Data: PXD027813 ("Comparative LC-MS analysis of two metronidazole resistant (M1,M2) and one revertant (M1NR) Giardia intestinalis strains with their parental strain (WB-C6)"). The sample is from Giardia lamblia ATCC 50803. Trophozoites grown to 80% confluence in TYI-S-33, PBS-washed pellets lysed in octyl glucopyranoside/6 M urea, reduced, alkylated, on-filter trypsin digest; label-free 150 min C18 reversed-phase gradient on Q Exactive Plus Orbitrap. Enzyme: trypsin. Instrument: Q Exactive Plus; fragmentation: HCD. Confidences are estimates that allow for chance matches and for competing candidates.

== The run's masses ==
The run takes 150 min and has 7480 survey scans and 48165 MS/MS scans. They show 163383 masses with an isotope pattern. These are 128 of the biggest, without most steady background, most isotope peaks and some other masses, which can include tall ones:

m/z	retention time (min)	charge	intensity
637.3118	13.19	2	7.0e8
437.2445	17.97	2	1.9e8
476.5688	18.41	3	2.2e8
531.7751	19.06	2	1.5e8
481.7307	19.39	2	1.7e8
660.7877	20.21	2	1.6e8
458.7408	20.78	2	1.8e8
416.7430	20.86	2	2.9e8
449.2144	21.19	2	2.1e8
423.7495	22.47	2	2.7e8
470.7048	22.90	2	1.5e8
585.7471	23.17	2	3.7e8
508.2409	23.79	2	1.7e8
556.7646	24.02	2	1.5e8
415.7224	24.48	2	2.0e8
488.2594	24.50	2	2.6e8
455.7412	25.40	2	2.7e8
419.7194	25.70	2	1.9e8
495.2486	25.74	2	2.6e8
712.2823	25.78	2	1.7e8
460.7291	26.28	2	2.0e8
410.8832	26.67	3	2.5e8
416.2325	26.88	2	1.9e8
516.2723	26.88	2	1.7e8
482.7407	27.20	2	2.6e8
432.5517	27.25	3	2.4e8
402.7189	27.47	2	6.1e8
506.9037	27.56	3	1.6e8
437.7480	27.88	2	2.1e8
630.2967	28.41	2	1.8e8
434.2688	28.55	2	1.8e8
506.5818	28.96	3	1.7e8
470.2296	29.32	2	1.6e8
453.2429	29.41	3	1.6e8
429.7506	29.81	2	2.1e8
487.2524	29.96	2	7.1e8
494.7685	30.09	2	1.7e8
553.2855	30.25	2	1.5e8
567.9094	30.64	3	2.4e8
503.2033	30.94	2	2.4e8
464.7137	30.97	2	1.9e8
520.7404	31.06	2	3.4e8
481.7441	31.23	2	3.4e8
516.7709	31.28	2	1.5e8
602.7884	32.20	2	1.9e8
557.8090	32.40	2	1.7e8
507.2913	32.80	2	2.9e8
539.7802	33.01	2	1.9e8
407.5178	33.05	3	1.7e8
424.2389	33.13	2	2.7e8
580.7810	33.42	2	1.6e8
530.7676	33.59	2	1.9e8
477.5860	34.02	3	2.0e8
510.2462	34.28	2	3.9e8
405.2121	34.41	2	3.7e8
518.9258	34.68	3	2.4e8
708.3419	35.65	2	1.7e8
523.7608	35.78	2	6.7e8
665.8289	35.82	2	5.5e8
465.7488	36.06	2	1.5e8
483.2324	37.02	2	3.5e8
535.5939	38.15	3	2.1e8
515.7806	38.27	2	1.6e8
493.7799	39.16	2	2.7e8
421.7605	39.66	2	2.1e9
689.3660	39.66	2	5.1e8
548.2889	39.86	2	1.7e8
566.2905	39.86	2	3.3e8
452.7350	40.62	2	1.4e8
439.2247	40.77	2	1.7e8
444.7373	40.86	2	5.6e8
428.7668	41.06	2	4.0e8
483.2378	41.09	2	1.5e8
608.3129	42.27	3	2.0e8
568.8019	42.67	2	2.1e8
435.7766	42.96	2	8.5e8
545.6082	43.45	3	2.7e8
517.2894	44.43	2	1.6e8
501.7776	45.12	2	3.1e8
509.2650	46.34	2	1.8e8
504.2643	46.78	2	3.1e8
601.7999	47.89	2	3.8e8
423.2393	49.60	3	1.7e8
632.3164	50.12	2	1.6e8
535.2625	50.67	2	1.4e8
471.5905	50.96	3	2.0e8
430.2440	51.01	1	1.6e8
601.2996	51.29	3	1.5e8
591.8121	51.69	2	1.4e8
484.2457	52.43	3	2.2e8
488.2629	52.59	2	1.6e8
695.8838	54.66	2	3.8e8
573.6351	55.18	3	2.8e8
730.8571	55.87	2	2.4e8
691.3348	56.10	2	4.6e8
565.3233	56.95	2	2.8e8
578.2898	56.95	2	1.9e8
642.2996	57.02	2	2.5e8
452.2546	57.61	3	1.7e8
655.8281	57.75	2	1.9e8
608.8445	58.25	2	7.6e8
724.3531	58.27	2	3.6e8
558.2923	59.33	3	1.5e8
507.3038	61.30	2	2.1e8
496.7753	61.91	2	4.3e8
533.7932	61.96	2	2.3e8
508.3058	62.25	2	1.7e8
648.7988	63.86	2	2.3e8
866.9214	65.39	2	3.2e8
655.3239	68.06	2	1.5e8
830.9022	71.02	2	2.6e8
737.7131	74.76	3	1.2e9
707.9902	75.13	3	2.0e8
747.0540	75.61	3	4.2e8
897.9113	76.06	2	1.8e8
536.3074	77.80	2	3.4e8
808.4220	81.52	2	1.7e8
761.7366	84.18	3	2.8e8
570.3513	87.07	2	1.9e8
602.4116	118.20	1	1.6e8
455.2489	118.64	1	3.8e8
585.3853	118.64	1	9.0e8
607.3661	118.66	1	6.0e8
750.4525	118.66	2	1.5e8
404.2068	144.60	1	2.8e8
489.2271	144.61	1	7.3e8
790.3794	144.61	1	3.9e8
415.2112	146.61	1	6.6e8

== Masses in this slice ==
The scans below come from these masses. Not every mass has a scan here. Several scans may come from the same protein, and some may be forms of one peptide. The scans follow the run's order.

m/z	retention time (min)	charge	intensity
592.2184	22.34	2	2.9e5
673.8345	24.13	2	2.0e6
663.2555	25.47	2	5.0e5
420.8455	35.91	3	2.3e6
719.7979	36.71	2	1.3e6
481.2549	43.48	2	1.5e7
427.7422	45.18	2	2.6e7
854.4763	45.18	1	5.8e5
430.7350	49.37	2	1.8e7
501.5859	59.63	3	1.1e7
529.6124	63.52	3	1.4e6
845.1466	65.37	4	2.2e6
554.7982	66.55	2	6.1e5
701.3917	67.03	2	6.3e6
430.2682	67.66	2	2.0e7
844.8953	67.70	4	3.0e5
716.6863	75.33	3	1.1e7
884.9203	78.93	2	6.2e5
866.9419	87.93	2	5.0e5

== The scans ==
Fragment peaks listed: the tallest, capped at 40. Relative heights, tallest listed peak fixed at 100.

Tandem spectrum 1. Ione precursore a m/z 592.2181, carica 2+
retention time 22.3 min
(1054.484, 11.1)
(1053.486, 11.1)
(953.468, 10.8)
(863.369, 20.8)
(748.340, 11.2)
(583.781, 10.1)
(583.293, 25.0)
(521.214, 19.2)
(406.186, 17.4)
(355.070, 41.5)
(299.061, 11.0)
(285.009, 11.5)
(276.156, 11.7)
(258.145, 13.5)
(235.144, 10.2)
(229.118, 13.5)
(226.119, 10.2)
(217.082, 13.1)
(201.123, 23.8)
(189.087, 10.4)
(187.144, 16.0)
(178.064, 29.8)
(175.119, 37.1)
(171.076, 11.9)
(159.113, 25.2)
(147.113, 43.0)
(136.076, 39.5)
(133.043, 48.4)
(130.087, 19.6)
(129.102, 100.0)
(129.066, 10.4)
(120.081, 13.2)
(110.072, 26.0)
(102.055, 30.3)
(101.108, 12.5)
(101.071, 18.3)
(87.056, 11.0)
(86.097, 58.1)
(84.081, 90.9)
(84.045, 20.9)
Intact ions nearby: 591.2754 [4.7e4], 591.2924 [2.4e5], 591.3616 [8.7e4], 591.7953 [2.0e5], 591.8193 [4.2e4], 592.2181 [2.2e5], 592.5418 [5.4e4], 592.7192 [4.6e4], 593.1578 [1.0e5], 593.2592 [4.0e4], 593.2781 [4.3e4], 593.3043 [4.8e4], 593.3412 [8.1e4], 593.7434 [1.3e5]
Peaks accounted for: y1 (175.12) | y3 (406.19) | y4 (521.21) | y6 (748.34) | y7 (863.37) | a1 (133.04) | immonium L/I (86.10) | immonium N (87.06)
Proposed peptide: C(cam)C(cam)DNLDAC(cam)R (high)
Protein: Ankyrin repeat protein 3 (GL50803_0012139, A8B9H1)

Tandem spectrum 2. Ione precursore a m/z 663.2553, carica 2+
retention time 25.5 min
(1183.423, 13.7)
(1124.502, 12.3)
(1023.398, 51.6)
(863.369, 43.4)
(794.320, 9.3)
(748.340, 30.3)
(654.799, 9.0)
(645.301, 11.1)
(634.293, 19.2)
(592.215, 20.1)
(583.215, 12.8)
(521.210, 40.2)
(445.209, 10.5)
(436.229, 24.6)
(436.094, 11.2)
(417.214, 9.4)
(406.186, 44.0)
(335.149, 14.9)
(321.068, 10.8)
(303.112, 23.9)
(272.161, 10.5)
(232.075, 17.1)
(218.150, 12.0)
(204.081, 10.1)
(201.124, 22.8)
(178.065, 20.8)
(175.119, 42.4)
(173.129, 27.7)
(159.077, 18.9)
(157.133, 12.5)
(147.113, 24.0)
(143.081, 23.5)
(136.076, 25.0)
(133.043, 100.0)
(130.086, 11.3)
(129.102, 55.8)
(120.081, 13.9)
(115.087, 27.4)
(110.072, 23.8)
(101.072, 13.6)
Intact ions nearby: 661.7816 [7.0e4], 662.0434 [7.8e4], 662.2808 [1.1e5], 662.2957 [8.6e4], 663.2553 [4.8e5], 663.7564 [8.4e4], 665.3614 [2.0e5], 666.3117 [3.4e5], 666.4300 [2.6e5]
Compared with scan 1, the neutral mass is about 142.07 Da heavier. The peaks in common include that scan's y1, y3, y4, y6 and y7.
Peaks accounted for: y1 (175.12) | y2 (335.15) | y3 (406.19) | y4 (521.21) | y5 (634.29) | y6 (748.34) | y7 (863.37) | y8 (1023.40) | y9 (1183.42) | y9++ (592.22) | b2 (143.08) | b3 (303.11) | y9-H2O++ (583.22) | a2 (115.09) | internal AC(cam)-CO (204.08) | internal AC(cam) (232.08) | internal C(cam)C(cam) (321.07) | internal C(cam)C(cam)D (436.09) | immonium C(cam) (133.04)
Proposed peptide: AAC(cam)C(cam)DNLDAC(cam)R (very high)
Protein: Ankyrin repeat protein 3 (GL50803_0012139, A8B9H1)

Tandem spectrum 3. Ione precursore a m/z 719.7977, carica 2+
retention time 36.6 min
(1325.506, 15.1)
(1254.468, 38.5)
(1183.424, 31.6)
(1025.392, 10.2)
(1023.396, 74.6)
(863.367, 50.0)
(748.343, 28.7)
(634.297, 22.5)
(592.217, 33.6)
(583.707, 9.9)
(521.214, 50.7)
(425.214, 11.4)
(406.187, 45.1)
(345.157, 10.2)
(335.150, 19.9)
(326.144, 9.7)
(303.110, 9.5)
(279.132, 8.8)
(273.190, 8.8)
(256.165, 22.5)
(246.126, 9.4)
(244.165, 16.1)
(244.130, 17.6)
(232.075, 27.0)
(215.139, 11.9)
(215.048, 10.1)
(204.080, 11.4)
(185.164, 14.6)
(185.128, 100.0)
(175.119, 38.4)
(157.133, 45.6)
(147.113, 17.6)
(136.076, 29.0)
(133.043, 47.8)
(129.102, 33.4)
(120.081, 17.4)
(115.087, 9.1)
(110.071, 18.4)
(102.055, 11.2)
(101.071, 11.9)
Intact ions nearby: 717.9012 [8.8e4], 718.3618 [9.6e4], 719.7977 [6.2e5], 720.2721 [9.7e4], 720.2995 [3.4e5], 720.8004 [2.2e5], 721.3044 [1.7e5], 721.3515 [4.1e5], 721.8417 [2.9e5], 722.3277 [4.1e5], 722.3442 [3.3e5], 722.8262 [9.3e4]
Relative to scan 2, this peptide measures about 113.08 Da heavier. Recurring here: scan 2's y3, y4, y5, y6, y7, y8, y9 and y9++. Shifted by that mass: that scan's b2 to 256.17 (b3 here).
Peaks accounted for: y1 (175.12) | y2 (335.15) | y3 (406.19) | y4 (521.21) | y5 (634.30) | y6 (748.34) | y7 (863.37) | y8 (1023.40) | y9 (1183.42) | y9++ (592.22) | y10 (1254.47) | y11 (1325.51) | b2 (185.13) | b3 (256.17) | y9-NH3++ (583.71) | a2 (157.13) | internal AC(cam)-CO (204.08) | internal AC(cam) (232.08) | internal AAC(cam) (303.11) | immonium C(cam) (133.04)
Proposed peptide: IAAC(cam)C(cam)DNLDAC(cam)R (very high)
Protein: Ankyrin repeat protein 3 (GL50803_0012139, A8B9H1)

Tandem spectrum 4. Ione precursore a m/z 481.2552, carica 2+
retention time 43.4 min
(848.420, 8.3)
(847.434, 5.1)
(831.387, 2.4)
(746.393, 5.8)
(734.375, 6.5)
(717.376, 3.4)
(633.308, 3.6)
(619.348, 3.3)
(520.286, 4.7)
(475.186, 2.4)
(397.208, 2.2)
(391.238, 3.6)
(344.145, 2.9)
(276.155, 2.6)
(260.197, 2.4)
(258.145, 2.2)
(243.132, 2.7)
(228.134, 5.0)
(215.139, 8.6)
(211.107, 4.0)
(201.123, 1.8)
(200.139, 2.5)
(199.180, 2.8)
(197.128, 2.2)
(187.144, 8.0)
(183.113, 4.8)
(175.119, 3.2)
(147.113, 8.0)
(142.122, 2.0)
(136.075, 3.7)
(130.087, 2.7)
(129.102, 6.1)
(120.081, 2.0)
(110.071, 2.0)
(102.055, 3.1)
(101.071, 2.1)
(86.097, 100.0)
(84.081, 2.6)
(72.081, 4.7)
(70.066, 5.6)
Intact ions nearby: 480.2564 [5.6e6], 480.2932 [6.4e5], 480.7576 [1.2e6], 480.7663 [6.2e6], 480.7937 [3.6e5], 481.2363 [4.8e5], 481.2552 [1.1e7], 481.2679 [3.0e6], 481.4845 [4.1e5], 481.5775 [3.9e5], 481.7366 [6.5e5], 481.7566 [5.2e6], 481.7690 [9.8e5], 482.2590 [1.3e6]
Peaks accounted for: y1 (147.11) | y2 (260.20) | y3 (391.24) | y5 (619.35) | y6 (734.38) | y7 (848.42) | b2 (228.13) | y1-H2O (129.10) | y1-NH3 (130.09) | y7-NH3 (831.39) | b2-NH3 (211.11) | a2 (200.14) | internal DVE (344.15) | internal DVEM (475.19) | immonium V (72.08) | immonium K-NH3 (84.08) | immonium L/I (86.10) | immonium E (102.06)
Proposed peptide: LNDVEMIK (very high)
Protein: Ankyrin repeat protein 3 (GL50803_0012139, A8B9H1)

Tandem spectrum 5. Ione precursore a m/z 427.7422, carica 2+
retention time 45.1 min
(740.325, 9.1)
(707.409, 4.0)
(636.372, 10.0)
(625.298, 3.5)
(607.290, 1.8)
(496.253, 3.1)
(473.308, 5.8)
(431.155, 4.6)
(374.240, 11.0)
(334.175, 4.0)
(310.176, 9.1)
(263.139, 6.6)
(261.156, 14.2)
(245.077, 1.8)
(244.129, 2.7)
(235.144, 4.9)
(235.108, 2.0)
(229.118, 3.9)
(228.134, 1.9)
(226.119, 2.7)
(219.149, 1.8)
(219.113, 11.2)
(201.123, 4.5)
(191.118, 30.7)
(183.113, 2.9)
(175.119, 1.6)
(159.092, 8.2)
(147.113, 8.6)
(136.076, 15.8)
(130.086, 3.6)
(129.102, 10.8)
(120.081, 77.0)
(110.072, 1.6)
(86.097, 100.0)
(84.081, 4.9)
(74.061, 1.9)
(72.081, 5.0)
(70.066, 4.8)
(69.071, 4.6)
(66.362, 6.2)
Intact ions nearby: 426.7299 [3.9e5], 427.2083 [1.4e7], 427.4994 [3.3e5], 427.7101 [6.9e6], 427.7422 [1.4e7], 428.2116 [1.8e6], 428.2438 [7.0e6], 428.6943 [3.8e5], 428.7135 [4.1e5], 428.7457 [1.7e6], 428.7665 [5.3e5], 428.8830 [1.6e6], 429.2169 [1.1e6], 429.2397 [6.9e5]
Peaks accounted for: y1 (147.11) | y2 (261.16) | y3 (374.24) | y4 (473.31) | y5 (636.37) | y6 (707.41) | b2 (219.11) | y1-H2O (129.10) | y1-NH3 (130.09) | y2-NH3 (244.13) | y5-NH3++ (310.18) | a2 (191.12) | internal IN (228.13) | internal AY (235.11) | internal YV-CO (235.14) | internal YV (263.14) | internal AYV (334.18) | immonium V (72.08) | immonium K-NH3 (84.08) | immonium L/I (86.10) | immonium F (120.08) | immonium Y (136.08)
Proposed peptide: FAYVINK (very high)
Protein: Ribosomal protein L31e (GL50803_0016368, A8BMP3)

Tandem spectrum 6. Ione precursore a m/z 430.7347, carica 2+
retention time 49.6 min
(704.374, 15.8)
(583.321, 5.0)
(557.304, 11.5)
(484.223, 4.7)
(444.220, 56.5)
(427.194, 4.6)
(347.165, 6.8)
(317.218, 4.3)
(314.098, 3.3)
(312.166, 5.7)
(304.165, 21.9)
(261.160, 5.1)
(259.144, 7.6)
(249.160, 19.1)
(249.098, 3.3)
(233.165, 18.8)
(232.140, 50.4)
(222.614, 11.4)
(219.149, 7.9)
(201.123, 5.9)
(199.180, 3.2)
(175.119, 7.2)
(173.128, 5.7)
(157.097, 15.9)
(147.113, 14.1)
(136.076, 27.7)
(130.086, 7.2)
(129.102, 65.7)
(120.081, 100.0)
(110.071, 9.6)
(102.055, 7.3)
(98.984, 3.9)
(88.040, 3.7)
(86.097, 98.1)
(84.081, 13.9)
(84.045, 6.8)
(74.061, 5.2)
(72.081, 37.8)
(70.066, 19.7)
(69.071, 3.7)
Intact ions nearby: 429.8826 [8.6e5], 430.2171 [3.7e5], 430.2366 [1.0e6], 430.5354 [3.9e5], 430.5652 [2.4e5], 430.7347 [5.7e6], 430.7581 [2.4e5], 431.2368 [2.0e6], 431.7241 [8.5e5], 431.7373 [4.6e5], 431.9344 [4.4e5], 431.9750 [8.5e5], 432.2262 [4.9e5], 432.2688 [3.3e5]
Peaks accounted for: y1 (175.12) | y2 (232.14) | y3 (347.17) | y4 (444.22) | y4++ (222.61) | y5 (557.30) | y6 (704.37) | b2 (157.10) | b3 (304.17) | y4-NH3 (427.19) | a2 (129.10) | internal FL-CO (233.17) | internal FL (261.16) | immonium P (70.07) | immonium V (72.08) | immonium L/I (86.10) | immonium D (88.04) | immonium F (120.08)
Proposed peptide: GVFLPDGR (very high)
Protein: Ankyrin repeat protein 3 (GL50803_0012139, A8B9H1)

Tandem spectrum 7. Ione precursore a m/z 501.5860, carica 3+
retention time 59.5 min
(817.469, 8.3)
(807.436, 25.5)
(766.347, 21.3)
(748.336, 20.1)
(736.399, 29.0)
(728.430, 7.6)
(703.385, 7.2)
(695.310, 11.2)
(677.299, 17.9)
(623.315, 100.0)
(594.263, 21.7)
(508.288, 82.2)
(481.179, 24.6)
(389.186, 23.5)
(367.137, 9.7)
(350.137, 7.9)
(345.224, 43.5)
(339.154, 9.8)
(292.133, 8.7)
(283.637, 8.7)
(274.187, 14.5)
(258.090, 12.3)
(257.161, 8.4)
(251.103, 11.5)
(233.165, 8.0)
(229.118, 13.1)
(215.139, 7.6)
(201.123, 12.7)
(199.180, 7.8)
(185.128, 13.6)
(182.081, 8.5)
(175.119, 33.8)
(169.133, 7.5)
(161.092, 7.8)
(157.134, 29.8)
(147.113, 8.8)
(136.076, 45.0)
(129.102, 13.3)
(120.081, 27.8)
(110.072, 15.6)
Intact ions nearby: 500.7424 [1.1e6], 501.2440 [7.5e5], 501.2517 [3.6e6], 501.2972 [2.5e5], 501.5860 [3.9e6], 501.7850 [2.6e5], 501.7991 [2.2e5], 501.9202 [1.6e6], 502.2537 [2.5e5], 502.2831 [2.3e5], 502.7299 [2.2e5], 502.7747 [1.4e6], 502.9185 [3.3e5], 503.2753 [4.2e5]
Peaks accounted for: y1 (175.12) | y2 (274.19) | y3 (345.22) | y4 (508.29) | y5 (623.32) | y6 (736.40) | y7 (807.44) | b3 (367.14) | b4 (481.18) | b5 (594.26) | b6 (695.31) | b7 (766.35) | y2-NH3 (257.16) | b6-H2O (677.30) | b6-H2O++ (339.15) | b7-H2O (748.34) | internal AL-CO (157.13) | internal AL (185.13) | internal LD-CO (201.12) | internal LT (215.14) | internal LD (229.12) | internal DYA (350.14) | immonium H (110.07) | immonium Y (136.08)
Proposed peptide: DNHNLTALDYAVR selected as M+1 (very high)
Protein: Ankyrin repeat protein 3 (GL50803_0012139, A8B9H1)

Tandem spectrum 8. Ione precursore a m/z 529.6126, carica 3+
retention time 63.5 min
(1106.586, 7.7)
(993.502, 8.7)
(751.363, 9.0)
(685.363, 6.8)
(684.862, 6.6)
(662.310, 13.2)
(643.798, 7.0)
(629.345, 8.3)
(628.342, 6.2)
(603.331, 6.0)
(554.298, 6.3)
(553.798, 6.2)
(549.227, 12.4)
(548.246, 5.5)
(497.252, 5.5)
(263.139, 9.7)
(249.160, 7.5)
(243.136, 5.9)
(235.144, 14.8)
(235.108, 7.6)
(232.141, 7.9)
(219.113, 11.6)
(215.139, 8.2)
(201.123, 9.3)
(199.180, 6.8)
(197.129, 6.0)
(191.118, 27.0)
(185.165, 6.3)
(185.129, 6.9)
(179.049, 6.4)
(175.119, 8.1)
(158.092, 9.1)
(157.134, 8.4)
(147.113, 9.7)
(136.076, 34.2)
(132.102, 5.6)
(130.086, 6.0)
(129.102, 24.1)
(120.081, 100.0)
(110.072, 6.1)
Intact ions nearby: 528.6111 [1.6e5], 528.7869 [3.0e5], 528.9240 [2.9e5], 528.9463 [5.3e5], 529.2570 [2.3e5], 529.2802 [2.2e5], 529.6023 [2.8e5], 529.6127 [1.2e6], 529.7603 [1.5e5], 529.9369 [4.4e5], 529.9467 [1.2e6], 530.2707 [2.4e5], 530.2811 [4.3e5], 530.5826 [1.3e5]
Relative to scan 5, this peptide measures about 732.35 Da heavier. Recurring here: that scan's b2 and y1. Shifted by that mass: scan 5's y2 to 993.50 (y8 here), y3 to 1106.59 (y9 here).
Peaks accounted for: y1 (147.11) | y6 (751.36) | y8 (993.50) | y8++ (497.25) | y9 (1106.59) | y9++ (553.80) | y10++ (603.33) | y11++ (684.86) | b2 (219.11) | y1-H2O (129.10) | y1-NH3 (130.09) | a2 (191.12) | internal AY (235.11) | internal YV-CO (235.14) | internal YV (263.14) | immonium F (120.08) | immonium Y (136.08) | y9++ isotope (554.30) | y11++ isotope (685.36)
Proposed peptide: FAYVINKDVENFK (very high)
Protein: Ribosomal protein L31e (GL50803_0016368, A8BMP3)

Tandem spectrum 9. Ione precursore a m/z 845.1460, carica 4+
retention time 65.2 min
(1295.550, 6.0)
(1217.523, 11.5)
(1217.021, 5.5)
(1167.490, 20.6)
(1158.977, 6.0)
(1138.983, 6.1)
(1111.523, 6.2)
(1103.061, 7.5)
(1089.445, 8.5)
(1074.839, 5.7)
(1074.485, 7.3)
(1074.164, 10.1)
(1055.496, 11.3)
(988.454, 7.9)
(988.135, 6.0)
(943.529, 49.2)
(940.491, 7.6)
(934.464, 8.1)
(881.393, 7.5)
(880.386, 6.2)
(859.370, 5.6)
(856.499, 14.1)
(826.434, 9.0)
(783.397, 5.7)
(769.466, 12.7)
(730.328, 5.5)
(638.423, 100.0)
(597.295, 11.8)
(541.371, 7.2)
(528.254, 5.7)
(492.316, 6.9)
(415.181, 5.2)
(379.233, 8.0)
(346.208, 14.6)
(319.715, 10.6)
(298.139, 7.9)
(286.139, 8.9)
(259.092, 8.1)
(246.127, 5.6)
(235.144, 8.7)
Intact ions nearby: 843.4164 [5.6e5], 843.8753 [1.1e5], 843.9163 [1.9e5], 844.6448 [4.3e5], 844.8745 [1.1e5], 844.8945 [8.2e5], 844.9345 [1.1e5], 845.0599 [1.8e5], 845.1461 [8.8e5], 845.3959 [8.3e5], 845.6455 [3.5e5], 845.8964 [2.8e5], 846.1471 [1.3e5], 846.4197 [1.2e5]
Peaks accounted for: y5 (541.37) | y6 (638.42) | y6++ (319.72) | y7 (769.47) | y8 (856.50) | y9 (943.53) | y21++ (1103.06) | y26+++ (934.46) | b3 (286.14) | b4 (415.18) | b20++ (1138.98) | b21++ (1167.49) | b22++ (1217.02) | b21-NH3++ (1158.98) | b24-NH3++ (1295.55) | internal EE (259.09) | internal PPAL (379.23) | internal PPALL (492.32) | b22++ isotope (1217.52)
Proposed peptide: GVEEC(cam)PTC(cam)HTPVGC(cam)IHAENQGVSSMPPALLK selected as M+2 (high)
Protein: Ankyrin repeat protein 3 (GL50803_0012139, A8B9H1)

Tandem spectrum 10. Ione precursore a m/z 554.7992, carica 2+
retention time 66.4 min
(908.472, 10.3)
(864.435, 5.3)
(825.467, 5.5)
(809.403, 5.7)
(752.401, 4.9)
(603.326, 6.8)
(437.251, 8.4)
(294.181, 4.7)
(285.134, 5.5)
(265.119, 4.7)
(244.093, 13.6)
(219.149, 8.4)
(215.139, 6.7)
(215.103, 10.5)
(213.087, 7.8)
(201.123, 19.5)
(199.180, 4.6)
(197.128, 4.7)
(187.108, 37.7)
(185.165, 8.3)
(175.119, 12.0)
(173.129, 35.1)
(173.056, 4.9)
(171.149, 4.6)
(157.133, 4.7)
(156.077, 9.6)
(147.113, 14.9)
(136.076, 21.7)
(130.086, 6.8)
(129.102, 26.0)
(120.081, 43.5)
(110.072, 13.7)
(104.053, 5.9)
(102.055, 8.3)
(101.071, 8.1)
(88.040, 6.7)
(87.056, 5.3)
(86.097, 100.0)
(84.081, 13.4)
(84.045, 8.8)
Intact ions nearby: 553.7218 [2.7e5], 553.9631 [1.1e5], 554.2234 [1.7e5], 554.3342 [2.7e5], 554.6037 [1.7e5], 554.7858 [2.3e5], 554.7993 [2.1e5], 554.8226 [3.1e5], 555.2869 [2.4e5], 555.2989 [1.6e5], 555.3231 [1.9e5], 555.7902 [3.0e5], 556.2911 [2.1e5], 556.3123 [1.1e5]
Peaks accounted for: y1 (147.11) | y7 (809.40) | y8 (908.47) | b2 (201.12) | y1-H2O (129.10) | y1-NH3 (130.09) | a2 (173.13) | immonium K-NH3 (84.08) | immonium L/I (86.10) | immonium D (88.04) | immonium Y (136.08)
Proposed peptide: TVVDLVDGYK (high)
Protein: Uncharacterized protein (GL50803_0017408, D3KGL3)

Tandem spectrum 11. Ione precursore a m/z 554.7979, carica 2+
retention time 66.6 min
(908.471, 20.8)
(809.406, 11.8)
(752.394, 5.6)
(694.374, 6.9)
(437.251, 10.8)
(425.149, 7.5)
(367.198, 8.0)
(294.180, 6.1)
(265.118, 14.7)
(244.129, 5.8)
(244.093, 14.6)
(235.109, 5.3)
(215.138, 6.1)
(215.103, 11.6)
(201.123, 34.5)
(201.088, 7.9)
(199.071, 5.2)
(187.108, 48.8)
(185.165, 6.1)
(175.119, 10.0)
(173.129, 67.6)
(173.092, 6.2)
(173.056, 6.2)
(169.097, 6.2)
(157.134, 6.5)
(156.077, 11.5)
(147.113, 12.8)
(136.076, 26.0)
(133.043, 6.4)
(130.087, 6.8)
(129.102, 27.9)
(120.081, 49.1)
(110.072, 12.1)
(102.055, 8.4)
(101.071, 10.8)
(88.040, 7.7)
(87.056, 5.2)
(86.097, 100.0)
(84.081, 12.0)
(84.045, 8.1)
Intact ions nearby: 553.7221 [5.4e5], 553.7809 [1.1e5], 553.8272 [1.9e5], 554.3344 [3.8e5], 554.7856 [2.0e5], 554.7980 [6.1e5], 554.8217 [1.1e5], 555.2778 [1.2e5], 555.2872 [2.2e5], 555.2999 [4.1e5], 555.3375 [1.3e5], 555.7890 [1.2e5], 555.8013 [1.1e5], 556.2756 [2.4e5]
Same precursor as scan 10 and at about the same time. Recurring here: that scan's b2, y1, y7 and y8.
Peaks accounted for: y1 (147.11) | y3 (367.20) | y6 (694.37) | y7 (809.41) | y8 (908.47) | b2 (201.12) | y1-H2O (129.10) | y1-NH3 (130.09) | a2 (173.13) | internal DG (173.06) | internal VD-CO (187.11) | internal VD (215.10) | immonium K-NH3 (84.08) | immonium L/I (86.10) | immonium D (88.04) | immonium Y (136.08)
Proposed peptide: TVVDLVDGYK (very high)
Protein: Uncharacterized protein (GL50803_0017408, D3KGL3)

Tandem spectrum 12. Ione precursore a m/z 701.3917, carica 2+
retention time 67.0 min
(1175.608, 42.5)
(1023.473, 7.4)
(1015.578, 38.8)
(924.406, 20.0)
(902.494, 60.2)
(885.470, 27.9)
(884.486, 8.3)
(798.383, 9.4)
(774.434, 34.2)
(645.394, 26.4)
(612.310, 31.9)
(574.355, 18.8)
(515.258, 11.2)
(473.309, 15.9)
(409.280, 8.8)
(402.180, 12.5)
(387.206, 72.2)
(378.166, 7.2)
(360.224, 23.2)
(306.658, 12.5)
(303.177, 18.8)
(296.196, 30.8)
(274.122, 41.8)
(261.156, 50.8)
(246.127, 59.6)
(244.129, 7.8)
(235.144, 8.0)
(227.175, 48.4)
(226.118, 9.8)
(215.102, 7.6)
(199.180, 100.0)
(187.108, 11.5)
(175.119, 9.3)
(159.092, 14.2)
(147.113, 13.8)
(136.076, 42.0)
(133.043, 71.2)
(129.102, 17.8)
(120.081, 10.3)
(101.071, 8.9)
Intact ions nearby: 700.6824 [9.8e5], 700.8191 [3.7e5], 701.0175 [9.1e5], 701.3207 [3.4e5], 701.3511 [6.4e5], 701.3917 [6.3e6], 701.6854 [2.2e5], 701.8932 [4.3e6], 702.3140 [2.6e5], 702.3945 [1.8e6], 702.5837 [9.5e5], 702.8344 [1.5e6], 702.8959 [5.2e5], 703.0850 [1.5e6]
Peaks accounted for: y1 (147.11) | y2 (261.16) | y3 (360.22) | y4 (473.31) | y5 (574.36) | y6 (645.39) | y7 (774.43) | y8 (902.49) | y9 (1015.58) | y10 (1175.61) | b2 (227.18) | b3 (387.21) | y1-H2O (129.10) | y2-NH3 (244.13) | y8-H2O (884.49) | y8-NH3 (885.47) | a2 (199.18) | internal LC(cam)-CO (246.13) | internal LC(cam) (274.12) | internal C(cam)IQ (402.18) | immonium Q (101.07) | immonium C(cam) (133.04)
Proposed peptide: ILC(cam)IQEATLVNK (very high)
Protein: Ankyrin repeat protein 3 (GL50803_0012139, A8B9H1)

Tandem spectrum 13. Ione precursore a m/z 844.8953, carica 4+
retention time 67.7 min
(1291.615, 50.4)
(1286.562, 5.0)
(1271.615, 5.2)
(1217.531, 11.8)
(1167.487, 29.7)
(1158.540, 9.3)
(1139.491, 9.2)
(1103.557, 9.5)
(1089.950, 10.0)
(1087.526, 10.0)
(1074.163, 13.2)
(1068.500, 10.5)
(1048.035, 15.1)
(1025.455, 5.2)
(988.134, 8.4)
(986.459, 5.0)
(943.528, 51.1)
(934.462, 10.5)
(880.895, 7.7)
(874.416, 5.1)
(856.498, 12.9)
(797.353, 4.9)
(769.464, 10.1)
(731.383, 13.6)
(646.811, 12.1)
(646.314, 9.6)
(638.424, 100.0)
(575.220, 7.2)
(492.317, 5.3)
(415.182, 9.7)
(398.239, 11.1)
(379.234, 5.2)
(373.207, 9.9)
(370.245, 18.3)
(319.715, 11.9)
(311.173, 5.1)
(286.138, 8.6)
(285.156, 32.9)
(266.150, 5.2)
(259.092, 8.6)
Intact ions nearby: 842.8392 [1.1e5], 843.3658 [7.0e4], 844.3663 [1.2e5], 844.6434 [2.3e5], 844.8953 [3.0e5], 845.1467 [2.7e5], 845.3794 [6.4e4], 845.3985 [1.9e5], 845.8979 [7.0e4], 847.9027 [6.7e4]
Peaks accounted for: y6 (638.42) | y6++ (319.72) | y7 (769.46) | y8 (856.50) | y9 (943.53) | y26+++ (934.46) | b3 (286.14) | b4 (415.18) | b21++ (1167.49) | internal EE (259.09) | internal PPA (266.15) | internal QGV (285.16) | internal PPAL (379.23) | internal PPALL (492.32)
Proposed peptide: GVEEC(cam)PTC(cam)HTPVGC(cam)IHAENQGVSSMPPALLK selected as M+1 (high)
Protein: Ankyrin repeat protein 3 (GL50803_0012139, A8B9H1)

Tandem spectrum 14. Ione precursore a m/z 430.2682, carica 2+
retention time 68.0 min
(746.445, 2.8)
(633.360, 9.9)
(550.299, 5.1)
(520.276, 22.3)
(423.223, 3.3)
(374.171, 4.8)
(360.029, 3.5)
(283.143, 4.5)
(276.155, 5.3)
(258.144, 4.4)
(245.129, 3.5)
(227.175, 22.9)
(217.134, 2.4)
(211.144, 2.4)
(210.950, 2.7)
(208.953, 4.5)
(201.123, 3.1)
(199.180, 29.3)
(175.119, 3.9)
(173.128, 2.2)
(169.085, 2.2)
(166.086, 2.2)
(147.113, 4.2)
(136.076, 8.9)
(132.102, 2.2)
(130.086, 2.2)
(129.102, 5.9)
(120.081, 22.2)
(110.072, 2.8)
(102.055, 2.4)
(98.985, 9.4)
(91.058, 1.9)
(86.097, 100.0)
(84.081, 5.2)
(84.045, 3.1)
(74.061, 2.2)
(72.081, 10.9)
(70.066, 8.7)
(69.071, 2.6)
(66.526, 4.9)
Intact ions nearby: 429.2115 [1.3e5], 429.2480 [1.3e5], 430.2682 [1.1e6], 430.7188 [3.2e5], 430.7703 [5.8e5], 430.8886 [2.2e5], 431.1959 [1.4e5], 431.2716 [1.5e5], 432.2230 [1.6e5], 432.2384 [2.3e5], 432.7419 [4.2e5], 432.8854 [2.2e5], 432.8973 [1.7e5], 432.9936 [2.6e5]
Peaks accounted for: y1 (147.11) | y2 (276.16) | y3 (423.22) | y4 (520.28) | y5 (633.36) | y6 (746.45) | b2 (227.18) | y1-H2O (129.10) | y1-NH3 (130.09) | y2-H2O (258.14) | a2 (199.18) | internal IP (211.14) | internal PF-CO (217.13) | internal PF (245.13) | internal PFE (374.17) | immonium P (70.07) | immonium E-H2O (84.05) | immonium K-NH3 (84.08) | immonium L/I (86.10) | immonium E (102.06) | immonium F (120.08)
Proposed peptide: ILIPFEK (very high)
Protein: Ankyrin repeat protein 3 (GL50803_0012139, A8B9H1)

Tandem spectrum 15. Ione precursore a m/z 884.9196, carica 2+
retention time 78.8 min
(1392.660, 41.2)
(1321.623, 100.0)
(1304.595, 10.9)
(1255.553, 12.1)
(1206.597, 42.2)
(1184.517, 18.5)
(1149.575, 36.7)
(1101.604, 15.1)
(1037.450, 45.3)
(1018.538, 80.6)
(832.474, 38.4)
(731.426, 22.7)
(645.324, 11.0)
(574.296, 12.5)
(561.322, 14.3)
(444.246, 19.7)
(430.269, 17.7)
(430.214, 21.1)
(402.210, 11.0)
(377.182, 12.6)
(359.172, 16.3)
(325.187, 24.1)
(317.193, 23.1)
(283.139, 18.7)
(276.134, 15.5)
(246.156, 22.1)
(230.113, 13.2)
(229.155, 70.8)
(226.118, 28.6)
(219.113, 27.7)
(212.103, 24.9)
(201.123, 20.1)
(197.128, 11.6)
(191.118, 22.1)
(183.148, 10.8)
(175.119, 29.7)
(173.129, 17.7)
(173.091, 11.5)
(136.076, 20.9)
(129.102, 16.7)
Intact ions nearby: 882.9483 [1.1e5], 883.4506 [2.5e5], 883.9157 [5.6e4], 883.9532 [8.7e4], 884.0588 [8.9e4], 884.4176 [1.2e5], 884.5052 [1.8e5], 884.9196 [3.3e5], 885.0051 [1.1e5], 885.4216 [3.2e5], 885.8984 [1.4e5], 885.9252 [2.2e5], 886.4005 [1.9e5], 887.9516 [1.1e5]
Peaks accounted for: y1 (175.12) | y2 (246.16) | y3 (317.19) | y5 (561.32) | y7 (731.43) | y8 (832.47) | y10 (1018.54) | y11 (1149.58) | y12 (1206.60) | y13 (1321.62) | y14 (1392.66) | b2 (219.11) | b3 (276.13) | b4 (377.18) | y13-NH3 (1304.60) | b4-H2O (359.17) | a2 (191.12) | internal TA (173.09) | internal AGT-H2O (212.10) | internal AGT (230.11)
Proposed peptide: FAGTAN(deam)GMGETGLMLAAR (very high)
Protein: Ankyrin repeat protein 3 (GL50803_0012139, A8B9H1)

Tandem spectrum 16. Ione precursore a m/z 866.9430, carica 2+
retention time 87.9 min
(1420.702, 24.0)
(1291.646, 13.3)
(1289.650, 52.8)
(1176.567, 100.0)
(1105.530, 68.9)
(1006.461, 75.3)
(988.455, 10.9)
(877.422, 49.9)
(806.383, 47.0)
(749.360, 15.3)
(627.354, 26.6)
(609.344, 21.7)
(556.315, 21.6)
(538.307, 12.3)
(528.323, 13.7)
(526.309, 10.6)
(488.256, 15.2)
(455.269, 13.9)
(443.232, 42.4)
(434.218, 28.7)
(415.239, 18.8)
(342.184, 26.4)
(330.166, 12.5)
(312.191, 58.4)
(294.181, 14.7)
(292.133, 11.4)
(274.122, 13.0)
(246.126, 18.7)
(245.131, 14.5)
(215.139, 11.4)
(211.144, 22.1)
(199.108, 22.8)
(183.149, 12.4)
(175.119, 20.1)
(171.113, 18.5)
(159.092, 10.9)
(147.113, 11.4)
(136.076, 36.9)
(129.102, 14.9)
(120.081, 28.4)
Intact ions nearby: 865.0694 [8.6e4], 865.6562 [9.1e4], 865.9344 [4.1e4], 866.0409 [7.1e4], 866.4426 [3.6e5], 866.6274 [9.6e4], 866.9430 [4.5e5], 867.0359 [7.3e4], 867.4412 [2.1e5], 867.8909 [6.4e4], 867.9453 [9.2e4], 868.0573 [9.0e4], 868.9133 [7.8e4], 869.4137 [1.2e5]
Peaks accounted for: y1 (175.12) | y3 (434.22) | y6 (749.36) | y7 (806.38) | y8 (877.42) | y9 (1006.46) | y10 (1105.53) | y11 (1176.57) | y12 (1289.65) | y13 (1420.70) | b2 (199.11) | b3 (312.19) | b4 (443.23) | b5 (556.32) | b6 (627.35) | y9-H2O (988.46) | b3-H2O (294.18) | b5-H2O (538.31) | b6-H2O (609.34) | a2 (171.11) | a4 (415.24) | a5 (528.32) | internal PL-CO (183.15) | internal PL (211.14) | internal LM (245.13) | internal PLM (342.18) | internal PLML (455.27) | internal PLMLA (526.31)
Proposed peptide: TPLMLAVEAGSIDC(cam)VR selected as M+1 (very high)
Protein: Ankyrin repeat protein 3 (GL50803_0012139, A8B9H1)

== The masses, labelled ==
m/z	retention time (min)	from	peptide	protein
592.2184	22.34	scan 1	C(cam)C(cam)DNLDAC(cam)R	Ankyrin repeat protein 3 (A8B9H1)
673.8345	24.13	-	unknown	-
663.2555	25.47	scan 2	AAC(cam)C(cam)DNLDAC(cam)R	Ankyrin repeat protein 3 (A8B9H1)
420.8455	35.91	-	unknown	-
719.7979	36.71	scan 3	IAAC(cam)C(cam)DNLDAC(cam)R	Ankyrin repeat protein 3 (A8B9H1)
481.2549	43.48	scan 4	LNDVEMIK	Ankyrin repeat protein 3 (A8B9H1)
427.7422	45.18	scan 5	FAYVINK	Ribosomal protein L31e (A8BMP3)
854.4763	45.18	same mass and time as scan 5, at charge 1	FAYVINK	Ribosomal protein L31e (A8BMP3)
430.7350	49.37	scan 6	GVFLPDGR	Ankyrin repeat protein 3 (A8B9H1)
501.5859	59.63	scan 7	DNHNLTALDYAVR selected as M+1	Ankyrin repeat protein 3 (A8B9H1)
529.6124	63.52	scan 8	FAYVINKDVENFK	Ribosomal protein L31e (A8BMP3)
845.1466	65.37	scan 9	GVEEC(cam)PTC(cam)HTPVGC(cam)IHAENQGVSSMPPALLK selected as M+2	Ankyrin repeat protein 3 (A8B9H1)
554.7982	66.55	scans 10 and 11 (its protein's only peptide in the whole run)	TVVDLVDGYK	Uncharacterized protein (D3KGL3) (rests on one peptide)
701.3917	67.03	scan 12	ILC(cam)IQEATLVNK	Ankyrin repeat protein 3 (A8B9H1)
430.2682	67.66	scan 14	ILIPFEK	Ankyrin repeat protein 3 (A8B9H1)
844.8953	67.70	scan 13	GVEEC(cam)PTC(cam)HTPVGC(cam)IHAENQGVSSMPPALLK selected as M+1	Ankyrin repeat protein 3 (A8B9H1)
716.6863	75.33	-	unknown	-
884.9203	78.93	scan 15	FAGTAN(deam)GMGETGLMLAAR	Ankyrin repeat protein 3 (A8B9H1)
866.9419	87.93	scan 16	TPLMLAVEAGSIDC(cam)VR selected as M+1	Ankyrin repeat protein 3 (A8B9H1)

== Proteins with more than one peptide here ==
- Scans 1, 2, 3, 4, 6, 7, 9, 12, 13, 14, 15 and 16: 11 peptides of Ankyrin repeat protein 3 (GL50803_0012139, A8B9H1). These scans cover residues 28-65, 73-115, 126-138 and 184-214 of its 681 residues.
- Scans 5 and 8: 2 peptides of Ribosomal protein L31e (GL50803_0016368, A8BMP3). These scans cover residues 80-92 of its 106 residues.